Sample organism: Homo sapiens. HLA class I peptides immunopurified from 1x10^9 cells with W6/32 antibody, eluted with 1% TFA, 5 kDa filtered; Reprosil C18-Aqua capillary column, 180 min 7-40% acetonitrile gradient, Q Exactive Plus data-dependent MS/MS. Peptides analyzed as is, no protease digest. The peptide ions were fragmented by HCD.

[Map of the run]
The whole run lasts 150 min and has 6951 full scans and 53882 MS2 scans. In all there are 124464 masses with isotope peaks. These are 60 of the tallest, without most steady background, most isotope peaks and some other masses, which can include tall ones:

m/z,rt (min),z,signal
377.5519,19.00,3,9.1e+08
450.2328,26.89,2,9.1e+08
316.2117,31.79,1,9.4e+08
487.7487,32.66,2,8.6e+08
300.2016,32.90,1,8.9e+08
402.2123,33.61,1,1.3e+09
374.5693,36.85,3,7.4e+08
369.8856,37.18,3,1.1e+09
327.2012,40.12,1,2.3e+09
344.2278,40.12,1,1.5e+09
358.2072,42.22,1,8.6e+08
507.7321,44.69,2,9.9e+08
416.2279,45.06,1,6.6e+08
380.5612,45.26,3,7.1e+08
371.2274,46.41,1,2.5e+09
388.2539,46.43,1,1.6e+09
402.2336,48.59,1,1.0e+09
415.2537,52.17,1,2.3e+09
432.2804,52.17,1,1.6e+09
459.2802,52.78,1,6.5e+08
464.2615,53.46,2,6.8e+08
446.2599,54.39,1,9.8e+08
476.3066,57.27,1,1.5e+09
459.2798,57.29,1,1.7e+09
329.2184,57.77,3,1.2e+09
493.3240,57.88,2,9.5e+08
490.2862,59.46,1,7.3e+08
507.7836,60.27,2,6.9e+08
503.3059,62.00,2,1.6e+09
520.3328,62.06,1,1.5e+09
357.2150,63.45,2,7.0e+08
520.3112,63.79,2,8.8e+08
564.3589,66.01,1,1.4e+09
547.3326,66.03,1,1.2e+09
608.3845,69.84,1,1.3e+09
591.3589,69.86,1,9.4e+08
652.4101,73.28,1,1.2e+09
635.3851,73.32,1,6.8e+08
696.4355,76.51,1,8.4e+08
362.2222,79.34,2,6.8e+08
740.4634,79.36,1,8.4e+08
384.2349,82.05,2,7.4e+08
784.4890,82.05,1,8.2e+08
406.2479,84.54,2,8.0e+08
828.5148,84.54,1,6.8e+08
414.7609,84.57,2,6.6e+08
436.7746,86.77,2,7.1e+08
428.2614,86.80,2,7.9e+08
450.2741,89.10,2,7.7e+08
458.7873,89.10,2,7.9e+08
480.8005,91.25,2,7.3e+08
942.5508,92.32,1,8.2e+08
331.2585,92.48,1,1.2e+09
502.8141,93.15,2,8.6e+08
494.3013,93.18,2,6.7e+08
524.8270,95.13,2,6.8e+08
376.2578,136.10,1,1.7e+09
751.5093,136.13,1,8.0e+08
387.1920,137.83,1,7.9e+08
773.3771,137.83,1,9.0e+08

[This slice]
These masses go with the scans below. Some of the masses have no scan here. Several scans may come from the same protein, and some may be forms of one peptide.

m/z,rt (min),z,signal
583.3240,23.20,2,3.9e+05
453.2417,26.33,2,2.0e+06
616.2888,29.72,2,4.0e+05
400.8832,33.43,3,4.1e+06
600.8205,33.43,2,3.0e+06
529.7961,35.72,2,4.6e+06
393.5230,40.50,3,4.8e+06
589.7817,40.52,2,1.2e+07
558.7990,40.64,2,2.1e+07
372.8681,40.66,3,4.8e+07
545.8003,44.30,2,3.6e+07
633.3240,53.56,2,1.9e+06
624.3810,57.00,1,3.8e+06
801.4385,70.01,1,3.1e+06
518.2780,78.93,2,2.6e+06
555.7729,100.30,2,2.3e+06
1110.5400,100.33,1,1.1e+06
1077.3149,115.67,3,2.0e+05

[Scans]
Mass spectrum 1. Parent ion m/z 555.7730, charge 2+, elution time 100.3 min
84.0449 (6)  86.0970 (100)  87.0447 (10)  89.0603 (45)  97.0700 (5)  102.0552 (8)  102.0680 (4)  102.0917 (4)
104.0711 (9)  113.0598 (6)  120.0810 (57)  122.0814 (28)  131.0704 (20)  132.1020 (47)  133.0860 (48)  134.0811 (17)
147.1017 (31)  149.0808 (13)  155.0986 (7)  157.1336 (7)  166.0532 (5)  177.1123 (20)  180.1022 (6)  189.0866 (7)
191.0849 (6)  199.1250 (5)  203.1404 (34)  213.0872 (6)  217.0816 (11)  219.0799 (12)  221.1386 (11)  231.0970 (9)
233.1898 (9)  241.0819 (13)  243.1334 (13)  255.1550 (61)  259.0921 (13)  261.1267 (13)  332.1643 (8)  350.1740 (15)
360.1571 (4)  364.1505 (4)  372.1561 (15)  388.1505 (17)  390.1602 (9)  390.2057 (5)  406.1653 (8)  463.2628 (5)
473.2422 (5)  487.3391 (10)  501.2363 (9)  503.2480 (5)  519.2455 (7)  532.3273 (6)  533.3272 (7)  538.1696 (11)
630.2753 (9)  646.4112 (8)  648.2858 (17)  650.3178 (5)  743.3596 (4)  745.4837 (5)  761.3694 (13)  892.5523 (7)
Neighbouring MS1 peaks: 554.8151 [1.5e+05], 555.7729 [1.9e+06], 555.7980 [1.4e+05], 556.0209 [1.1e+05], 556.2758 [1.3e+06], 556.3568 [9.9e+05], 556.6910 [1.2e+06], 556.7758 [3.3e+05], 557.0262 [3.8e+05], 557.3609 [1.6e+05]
Labelled peaks:
imm(E-H2O): 84.0449
imm(L/I): 86.0970
a1: 102.0552
imm(F): 120.0810
y1: 132.1020
internal-M[+15.9949]A-CO: 191.0849
y2: 203.1404
internal-M[+15.9949]A: 219.0799
a2: 231.0970
b2-H2O: 241.0819
internal-LE: 243.1334
b2: 259.0921
internal-IM[+15.9949]: 261.1267
y3-H2O: 332.1643
y3: 350.1740
b3-H2O: 388.1505
internal-EFL: 390.2057
b3: 406.1653
y4: 463.2628
b4-H2O: 501.2363
b4: 519.2455
b5-H2O: 630.2753
b5: 648.2858
b6-H2O: 743.3596
b6: 761.3694
Suggested sequence: EEFLEIM[+15.9949]AL 99%

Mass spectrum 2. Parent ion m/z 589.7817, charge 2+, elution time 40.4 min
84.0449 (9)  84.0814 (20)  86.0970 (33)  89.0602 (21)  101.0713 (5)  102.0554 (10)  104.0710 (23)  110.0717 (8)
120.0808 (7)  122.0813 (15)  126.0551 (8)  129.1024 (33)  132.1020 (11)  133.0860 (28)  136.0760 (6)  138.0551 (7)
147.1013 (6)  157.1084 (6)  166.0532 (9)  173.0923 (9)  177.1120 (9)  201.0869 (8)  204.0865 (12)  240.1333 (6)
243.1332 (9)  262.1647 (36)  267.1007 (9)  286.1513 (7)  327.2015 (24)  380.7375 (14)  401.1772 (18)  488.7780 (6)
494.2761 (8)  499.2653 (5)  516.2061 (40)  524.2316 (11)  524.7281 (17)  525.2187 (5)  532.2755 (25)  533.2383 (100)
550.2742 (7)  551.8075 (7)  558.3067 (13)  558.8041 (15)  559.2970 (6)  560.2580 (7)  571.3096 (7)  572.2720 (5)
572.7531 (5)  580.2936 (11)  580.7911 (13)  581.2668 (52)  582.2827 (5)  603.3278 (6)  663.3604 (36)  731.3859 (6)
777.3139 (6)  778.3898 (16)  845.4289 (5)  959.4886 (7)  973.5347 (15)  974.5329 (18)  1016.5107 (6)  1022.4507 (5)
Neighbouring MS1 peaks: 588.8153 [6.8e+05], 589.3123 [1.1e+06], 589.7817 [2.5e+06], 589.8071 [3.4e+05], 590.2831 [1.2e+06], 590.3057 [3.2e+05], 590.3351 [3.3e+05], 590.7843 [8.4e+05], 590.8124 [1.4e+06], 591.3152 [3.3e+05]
Labelled peaks:
imm(E-H2O): 84.0449
imm(L/I): 86.0970
imm(E): 102.0554
imm(F): 120.0808
y1: 132.1020
b2: 286.1513
b3: 401.1772
y4-NH3: 499.2653
b4: 516.2061
b8^2+: 524.2316
parent-NH3^2+: 581.2668
y5: 663.3604
b6: 777.3139
y6: 778.3898
y8: 1022.4507
Suggested sequence: REDDFNNRL 99%

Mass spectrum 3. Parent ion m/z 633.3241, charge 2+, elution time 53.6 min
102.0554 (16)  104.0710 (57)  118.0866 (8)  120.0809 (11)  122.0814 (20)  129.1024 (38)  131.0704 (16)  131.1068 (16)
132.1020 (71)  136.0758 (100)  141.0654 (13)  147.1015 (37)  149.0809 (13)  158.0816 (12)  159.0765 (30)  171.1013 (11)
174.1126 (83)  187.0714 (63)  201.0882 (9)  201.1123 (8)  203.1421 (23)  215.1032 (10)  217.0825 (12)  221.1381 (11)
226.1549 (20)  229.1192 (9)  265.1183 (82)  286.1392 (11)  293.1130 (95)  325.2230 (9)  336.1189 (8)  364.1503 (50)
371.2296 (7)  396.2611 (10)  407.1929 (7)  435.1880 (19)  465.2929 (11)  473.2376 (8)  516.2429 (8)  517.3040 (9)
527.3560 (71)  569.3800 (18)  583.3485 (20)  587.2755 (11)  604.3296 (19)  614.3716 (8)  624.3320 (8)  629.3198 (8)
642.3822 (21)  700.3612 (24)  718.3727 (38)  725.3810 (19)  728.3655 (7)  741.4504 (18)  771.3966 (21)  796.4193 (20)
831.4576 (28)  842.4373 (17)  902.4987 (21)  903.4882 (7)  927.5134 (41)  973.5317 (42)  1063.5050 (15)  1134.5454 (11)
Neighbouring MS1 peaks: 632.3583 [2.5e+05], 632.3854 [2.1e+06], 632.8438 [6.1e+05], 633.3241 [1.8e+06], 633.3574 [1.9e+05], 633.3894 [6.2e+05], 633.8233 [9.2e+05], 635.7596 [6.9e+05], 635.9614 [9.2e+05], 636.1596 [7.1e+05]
Labelled peaks:
imm(E): 102.0554
y1: 132.1020
imm(Y): 136.0758
internal-DA-CO: 159.0765
internal-DA: 187.0714
internal-EA: 201.0882
y2: 203.1421
a2: 265.1183
b2: 293.1130
b3: 364.1503
a4: 407.1929
b4: 435.1880
y5: 517.3040
y6: 604.3296
y7-H2O: 700.3612
y7: 718.3727
y8: 831.4576
y9: 902.4987
y10: 973.5317
b10: 1063.5050
b11: 1134.5454
Suggested sequence: YEAALNSKDAAL 99%

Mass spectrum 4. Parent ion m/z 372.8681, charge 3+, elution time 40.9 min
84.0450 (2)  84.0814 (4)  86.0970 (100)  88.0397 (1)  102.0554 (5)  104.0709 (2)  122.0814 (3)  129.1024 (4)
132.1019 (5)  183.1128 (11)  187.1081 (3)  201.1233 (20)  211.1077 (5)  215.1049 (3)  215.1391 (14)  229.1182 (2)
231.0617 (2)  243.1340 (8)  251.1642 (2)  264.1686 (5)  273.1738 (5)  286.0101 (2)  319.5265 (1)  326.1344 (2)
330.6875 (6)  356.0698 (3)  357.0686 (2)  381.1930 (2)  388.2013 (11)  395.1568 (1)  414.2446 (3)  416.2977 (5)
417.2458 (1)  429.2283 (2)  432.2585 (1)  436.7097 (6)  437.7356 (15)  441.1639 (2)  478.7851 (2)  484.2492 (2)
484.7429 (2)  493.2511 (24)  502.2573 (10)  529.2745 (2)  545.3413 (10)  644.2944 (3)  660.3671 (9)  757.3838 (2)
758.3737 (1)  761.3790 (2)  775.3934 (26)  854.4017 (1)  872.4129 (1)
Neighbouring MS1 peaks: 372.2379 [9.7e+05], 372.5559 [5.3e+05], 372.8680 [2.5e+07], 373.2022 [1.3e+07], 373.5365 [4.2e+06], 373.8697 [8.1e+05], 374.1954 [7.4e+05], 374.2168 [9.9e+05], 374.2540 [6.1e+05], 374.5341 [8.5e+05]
Labelled peaks:
imm(E-H2O): 84.0450
imm(K-NH3): 84.0814
imm(L/I): 86.0970
imm(D): 88.0397
imm(E): 102.0554
y1: 132.1019
internal-VD-CO: 187.1081
internal-EV-CO: 201.1233
internal-EV-H2O: 211.1077
internal-VD: 215.1049
a2: 215.1391
internal-EV: 229.1182
internal-DD: 231.0617
b2: 243.1340
y4-H2O^2+: 264.1686
y4^2+: 273.1738
y5^2+: 330.6875
y6^2+: 388.2013
internal-ERK: 414.2446
y3: 416.2977
y7^2+: 437.7356
b8-H2O^2+: 484.2492
b8-NH3^2+: 484.7429
b8^2+: 493.2511
y8^2+: 502.2573
internal-DERK: 529.2745
y4: 545.3413
y5: 660.3671
y6-H2O: 757.3838
y6-NH3: 758.3737
y6: 775.3934
Suggested sequence: IEVDDERKL 99%

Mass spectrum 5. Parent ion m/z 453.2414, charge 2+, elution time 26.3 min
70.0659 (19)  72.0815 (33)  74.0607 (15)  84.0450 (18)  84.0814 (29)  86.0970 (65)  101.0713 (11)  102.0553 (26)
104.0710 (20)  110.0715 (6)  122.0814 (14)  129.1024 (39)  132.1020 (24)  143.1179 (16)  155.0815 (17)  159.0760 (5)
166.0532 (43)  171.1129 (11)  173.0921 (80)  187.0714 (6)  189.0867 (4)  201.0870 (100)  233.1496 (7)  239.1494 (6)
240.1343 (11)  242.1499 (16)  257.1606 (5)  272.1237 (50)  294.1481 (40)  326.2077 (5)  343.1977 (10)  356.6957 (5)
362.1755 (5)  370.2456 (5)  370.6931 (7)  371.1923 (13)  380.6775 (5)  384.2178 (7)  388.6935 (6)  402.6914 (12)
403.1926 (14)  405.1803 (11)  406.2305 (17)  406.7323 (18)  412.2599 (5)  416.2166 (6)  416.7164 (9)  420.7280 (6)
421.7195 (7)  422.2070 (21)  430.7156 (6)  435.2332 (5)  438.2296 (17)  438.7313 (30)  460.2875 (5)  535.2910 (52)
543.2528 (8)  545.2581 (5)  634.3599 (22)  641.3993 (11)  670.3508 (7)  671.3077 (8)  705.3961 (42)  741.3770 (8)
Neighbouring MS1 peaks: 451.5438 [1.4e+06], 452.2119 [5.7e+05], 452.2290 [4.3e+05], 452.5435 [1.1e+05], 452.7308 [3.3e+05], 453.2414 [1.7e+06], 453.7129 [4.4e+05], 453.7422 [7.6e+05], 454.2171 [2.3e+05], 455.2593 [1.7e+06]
Labelled peaks:
imm(V): 72.0815
imm(E-H2O): 84.0450
imm(K-NH3): 84.0814
imm(L/I): 86.0970
imm(Q): 101.0713
imm(E): 102.0553
internal-AV-CO: 143.1179
y1: 166.0532
internal-AV: 171.1129
a2: 173.0921
b2: 201.0870
internal-LQ: 242.1499
internal-QK: 257.1606
b3: 272.1237
y2: 294.1481
a4: 343.1977
internal-LQK: 370.2456
b4: 371.1923
y3-NH3: 405.1803
y3: 422.2070
y4: 535.2910
y5: 634.3599
y6-CH4SO: 641.3993
y6: 705.3961
Suggested sequence: AEAVLQKM[+15.9949] 99%

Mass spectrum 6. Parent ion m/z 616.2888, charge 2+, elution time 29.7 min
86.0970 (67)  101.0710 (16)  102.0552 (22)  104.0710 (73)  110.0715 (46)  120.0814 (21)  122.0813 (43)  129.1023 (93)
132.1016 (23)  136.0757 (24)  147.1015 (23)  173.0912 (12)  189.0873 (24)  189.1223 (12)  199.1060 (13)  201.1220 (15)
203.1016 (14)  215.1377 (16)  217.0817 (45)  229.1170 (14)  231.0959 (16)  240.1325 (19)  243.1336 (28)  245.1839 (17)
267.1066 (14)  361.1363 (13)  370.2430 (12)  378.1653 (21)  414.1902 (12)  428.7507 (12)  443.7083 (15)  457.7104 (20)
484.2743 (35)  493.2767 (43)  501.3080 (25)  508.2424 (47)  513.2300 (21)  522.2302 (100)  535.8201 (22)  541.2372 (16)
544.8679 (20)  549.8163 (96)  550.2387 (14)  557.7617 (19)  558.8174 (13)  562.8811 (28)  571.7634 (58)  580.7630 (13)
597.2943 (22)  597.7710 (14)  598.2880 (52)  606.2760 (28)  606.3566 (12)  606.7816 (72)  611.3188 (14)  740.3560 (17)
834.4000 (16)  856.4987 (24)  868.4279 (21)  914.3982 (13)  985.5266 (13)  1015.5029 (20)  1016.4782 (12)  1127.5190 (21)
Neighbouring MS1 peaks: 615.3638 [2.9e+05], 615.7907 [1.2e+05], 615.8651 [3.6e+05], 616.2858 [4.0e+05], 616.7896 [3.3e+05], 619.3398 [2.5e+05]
Labelled peaks:
imm(Q): 101.0710
imm(E): 102.0552
imm(H): 110.0715
imm(F): 120.0814
a2: 189.0873
y2: 189.1223
b2: 217.0817
b7^2+: 457.7104
y8^2+: 508.2424
b8-H2O^2+: 513.2300
b8^2+: 522.2302
b9^2+: 571.7634
y5: 611.3188
y6: 740.3560
y7: 868.4279
b7: 914.3982
y8: 1015.5029
y9-NH3: 1127.5190
Suggested sequence: SEFQERHEVA 99%

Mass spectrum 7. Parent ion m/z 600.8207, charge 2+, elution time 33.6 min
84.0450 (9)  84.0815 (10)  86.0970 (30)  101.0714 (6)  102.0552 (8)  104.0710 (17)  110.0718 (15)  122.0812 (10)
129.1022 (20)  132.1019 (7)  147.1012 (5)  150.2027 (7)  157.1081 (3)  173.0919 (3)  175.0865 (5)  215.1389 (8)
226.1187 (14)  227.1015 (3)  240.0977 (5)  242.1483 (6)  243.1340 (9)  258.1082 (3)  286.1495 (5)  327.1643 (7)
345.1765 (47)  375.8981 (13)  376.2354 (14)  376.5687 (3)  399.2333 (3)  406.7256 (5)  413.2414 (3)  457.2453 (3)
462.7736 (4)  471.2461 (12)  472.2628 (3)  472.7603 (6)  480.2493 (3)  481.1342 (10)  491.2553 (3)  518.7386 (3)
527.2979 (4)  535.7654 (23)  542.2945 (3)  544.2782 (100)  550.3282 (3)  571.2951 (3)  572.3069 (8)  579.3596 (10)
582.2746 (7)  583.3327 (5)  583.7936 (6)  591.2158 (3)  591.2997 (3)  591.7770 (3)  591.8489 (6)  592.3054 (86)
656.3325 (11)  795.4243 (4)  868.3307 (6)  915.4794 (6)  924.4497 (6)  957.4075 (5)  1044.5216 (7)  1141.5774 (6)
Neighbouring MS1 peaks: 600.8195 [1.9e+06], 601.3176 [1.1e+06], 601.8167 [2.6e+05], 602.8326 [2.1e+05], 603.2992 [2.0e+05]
Labelled peaks:
imm(E-H2O): 84.0450
imm(L/I): 86.0970
imm(Q): 101.0714
imm(E): 102.0552
y1: 132.1019
y2-H2O: 242.1483
y2-NH3: 243.1340
b2: 286.1495
b3: 399.2333
b6^2+: 406.7256
b7^2+: 471.2461
b4: 527.2979
parent-NH3^2+: 592.3054
b5: 656.3325
b6-NH3: 795.4243
y7: 915.4794
b7-NH3: 924.4497
y8: 1044.5216
Suggested sequence: RELQEREQL 99%

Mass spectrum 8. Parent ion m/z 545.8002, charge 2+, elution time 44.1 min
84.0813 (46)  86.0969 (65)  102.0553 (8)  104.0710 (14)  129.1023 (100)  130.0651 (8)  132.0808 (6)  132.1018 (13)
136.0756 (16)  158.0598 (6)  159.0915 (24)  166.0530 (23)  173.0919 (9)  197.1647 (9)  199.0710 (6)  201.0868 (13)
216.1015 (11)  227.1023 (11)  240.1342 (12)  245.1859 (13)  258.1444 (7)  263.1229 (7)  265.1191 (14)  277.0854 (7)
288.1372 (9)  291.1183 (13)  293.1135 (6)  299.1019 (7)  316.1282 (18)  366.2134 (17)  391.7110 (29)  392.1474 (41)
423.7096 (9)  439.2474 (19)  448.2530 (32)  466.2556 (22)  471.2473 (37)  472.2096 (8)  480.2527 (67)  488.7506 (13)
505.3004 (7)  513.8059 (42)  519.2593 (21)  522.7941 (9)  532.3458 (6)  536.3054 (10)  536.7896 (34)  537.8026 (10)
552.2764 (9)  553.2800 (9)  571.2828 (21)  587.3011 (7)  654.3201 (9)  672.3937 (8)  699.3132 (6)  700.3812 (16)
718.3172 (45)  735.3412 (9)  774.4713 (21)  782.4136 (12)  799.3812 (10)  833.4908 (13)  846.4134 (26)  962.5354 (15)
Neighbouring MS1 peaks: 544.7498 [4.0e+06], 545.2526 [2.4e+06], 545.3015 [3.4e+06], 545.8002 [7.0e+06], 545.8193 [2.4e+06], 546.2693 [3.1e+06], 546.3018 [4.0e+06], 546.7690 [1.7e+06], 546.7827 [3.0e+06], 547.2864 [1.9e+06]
Labelled peaks:
imm(K-NH3): 84.0813
imm(L/I): 86.0969
imm(E): 102.0553
y1: 132.1018
y2: 245.1859
b7^2+: 423.7096
b8-H2O^2+: 471.2473
b4: 472.2096
b8^2+: 480.2527
parent-H2O^2+: 536.7896
b5: 571.2828
b6-CH4SO: 654.3201
b6: 718.3172
b7-CH4SO: 782.4136
b7: 846.4134
Suggested sequence: REGEVM[+15.9949]KLL 98%

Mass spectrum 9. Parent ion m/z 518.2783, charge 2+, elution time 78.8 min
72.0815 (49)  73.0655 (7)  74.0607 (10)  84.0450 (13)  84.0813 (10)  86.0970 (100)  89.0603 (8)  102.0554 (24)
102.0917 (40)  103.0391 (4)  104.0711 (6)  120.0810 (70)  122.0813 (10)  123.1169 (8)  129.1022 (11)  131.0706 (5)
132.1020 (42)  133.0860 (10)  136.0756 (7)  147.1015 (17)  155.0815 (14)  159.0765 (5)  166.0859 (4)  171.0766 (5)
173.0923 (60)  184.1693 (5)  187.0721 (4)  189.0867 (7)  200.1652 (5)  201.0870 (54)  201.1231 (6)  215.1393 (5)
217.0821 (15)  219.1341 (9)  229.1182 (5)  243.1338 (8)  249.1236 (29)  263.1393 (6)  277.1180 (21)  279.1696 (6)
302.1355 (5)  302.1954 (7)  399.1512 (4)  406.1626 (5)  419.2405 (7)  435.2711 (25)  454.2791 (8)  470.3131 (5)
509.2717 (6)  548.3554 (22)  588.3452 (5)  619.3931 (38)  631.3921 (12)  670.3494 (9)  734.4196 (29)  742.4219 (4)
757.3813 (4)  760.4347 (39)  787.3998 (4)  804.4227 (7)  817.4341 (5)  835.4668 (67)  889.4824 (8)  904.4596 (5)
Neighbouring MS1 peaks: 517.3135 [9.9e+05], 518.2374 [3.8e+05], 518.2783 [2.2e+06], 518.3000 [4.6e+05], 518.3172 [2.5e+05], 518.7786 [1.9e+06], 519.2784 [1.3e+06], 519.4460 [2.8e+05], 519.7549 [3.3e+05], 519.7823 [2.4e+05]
Labelled peaks:
imm(T): 74.0607
imm(E-H2O): 84.0450
imm(L/I): 86.0970
imm(E): 102.0554
imm(F): 120.0810
y1: 132.1020
internal-DA-CO: 159.0765
a2: 173.0923
internal-DA: 187.0721
internal-TD-CO: 189.0867
b2: 201.0870
internal-TD: 217.0821
y2: 279.1696
b3: 302.1355
b4-H2O: 399.1512
y3: 435.2711
parent-H2O^2+: 509.2717
y4: 548.3554
y5: 619.3931
y6: 734.4196
b7: 757.3813
y7: 835.4668
b8: 904.4596
Suggested sequence: AETDAIRFL 99%
Probable second peptide in the scan: FEELVRPF (2+, m/z 518.78): y1 166.0859, y2 263.1393, b2 277.1180, b3 406.1626, y3 419.2405, y5 631.3921, y6 760.4347, y7 889.4824

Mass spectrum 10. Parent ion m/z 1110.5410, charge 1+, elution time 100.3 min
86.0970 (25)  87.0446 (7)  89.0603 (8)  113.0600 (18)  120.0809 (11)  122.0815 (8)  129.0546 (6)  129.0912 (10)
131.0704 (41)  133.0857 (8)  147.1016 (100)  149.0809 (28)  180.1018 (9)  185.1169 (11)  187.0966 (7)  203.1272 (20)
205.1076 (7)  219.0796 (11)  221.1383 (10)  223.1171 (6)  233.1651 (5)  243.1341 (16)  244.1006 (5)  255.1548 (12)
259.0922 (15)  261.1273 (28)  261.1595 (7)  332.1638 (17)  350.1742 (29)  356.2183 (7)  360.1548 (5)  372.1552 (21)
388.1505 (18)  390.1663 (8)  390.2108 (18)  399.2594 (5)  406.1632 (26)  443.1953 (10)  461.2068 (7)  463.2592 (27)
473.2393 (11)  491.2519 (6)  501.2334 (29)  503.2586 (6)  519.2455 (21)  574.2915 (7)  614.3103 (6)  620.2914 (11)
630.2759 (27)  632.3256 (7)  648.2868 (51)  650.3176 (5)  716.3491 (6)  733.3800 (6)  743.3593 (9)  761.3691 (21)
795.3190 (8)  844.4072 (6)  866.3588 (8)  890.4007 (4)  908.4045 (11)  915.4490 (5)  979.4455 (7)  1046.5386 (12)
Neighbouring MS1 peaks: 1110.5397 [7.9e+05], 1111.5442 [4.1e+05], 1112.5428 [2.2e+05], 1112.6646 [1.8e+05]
The same neutral mass as scan 1, in a different charge state and at about the same time. The peaks in common include scan 1's b2, b3, b4, b5, b6, y3 and y4.
Labelled peaks:
imm(L/I): 86.0970
imm(F): 120.0809
b2: 259.0922
y3-H2O: 332.1638
y3: 350.1742
internal-LEI: 356.2183
internal-EIM[+15.9949]: 390.1663
y4-CH4SO: 399.2594
b3: 406.1632
internal-EIM[+15.9949]A: 461.2068
y4: 463.2592
a4: 491.2519
b4-H2O: 501.2334
b4: 519.2455
y5-H2O: 574.2915
a5: 620.2914
b5-H2O: 630.2759
b5: 648.2868
a6: 733.3800
b6-H2O: 743.3593
b6: 761.3691
b7-CH4SO: 844.4072
b7-H2O: 890.4007
b7: 908.4045
b8-CH4SO: 915.4490
b8: 979.4455
parent-CH4SO: 1046.5386
Suggested sequence: EEFLEIM[+15.9949]AL 99%

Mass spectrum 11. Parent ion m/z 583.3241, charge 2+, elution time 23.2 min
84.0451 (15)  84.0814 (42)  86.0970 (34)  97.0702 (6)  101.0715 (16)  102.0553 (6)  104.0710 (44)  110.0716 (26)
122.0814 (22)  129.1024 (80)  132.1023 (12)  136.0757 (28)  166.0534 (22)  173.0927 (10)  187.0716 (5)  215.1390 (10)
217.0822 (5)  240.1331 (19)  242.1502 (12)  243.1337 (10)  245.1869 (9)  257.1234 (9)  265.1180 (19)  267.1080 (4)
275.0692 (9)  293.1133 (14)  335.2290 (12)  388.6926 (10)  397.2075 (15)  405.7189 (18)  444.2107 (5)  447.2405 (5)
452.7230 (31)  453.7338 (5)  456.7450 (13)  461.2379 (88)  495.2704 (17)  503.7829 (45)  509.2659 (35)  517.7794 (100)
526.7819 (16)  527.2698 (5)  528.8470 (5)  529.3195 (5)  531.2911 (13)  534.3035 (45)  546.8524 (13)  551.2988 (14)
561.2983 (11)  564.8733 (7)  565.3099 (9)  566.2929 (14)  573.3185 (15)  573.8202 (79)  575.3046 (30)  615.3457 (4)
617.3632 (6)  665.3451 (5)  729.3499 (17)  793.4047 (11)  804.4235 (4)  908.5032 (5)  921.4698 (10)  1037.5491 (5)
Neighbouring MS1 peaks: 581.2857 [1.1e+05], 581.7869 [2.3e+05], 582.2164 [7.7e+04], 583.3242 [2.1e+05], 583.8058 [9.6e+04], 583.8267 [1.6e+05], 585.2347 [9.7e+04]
Labelled peaks:
imm(E-H2O): 84.0451
imm(K-NH3): 84.0814
imm(L/I): 86.0970
imm(Q): 101.0715
imm(E): 102.0553
imm(H): 110.0716
y1: 132.1023
b2-H2O: 240.1331
y2: 245.1869
b6-NH3^2+: 388.6926
b6^2+: 397.2075
b7-NH3^2+: 452.7230
b7^2+: 461.2379
b8-NH3^2+: 509.2659
b8^2+: 517.7794
b4: 551.2988
y5: 615.3457
b5: 665.3451
b6: 793.4047
y7: 908.5032
b7: 921.4698
y8: 1037.5491
Suggested sequence: KERHNQQLI 99%

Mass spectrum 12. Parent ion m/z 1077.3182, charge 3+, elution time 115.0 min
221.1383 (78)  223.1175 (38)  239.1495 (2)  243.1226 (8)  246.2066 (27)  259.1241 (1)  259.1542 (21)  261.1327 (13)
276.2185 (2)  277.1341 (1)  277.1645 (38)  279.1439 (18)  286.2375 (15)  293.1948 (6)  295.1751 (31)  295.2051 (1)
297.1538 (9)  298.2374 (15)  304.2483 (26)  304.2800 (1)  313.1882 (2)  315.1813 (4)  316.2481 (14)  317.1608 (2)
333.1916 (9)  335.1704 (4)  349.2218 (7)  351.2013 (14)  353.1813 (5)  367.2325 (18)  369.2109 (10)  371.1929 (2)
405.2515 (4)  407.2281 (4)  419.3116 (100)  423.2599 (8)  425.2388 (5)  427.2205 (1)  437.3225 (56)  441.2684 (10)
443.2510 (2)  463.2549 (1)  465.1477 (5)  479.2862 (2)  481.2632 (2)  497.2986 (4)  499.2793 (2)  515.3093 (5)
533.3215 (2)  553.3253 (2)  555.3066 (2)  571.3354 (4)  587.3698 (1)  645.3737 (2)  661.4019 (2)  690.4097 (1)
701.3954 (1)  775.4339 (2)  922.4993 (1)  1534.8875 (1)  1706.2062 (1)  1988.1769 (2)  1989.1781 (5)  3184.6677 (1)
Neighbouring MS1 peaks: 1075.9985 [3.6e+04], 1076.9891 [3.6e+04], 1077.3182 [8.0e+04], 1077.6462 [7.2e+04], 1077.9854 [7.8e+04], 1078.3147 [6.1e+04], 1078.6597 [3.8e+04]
Labelled peaks: none made
Suggested sequence: no confident match

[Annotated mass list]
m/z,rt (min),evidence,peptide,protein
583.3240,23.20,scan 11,KERHNQQLI,CDK5RAP2
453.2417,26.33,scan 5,AEAVLQKM[+15.9949],ATAD2
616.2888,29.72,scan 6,SEFQERHEVA,CLPB
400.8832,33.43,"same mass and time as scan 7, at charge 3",RELQEREQL,CDK5RAP2
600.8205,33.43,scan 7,RELQEREQL,CDK5RAP2
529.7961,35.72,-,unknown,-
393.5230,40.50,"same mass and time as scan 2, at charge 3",REDDFNNRL,CLPB
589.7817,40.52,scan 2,REDDFNNRL,CLPB
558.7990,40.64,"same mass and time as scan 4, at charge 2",IEVDDERKL,RPS6
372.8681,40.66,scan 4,IEVDDERKL,RPS6
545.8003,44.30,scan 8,REGEVM[+15.9949]KLL,CLPB
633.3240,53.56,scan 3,YEAALNSKDAAL,LMNB1
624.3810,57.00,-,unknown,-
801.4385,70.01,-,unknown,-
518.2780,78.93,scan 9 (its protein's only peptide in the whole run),AETDAIRFL,EIPR1 (rests on one peptide)
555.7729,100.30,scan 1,EEFLEIM[+15.9949]AL,NAB2 (or a close relative)
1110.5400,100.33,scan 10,EEFLEIM[+15.9949]AL,NAB2 (or a close relative)
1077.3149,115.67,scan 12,unknown,-

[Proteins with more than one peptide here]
- Scans 2, 6 and 8: 3 peptides of Mitochondrial disaggregase (CLPB, Q9H078). These scans cover residues 250-258, 307-315 and 412-421 of its 707 residues.
- Scans 7 and 11: 2 peptides of CDK5 regulatory subunit-associated protein 2 (CDK5RAP2, Q96SN8). These scans cover residues 115-123 and 1515-1523 of its 1893 residues.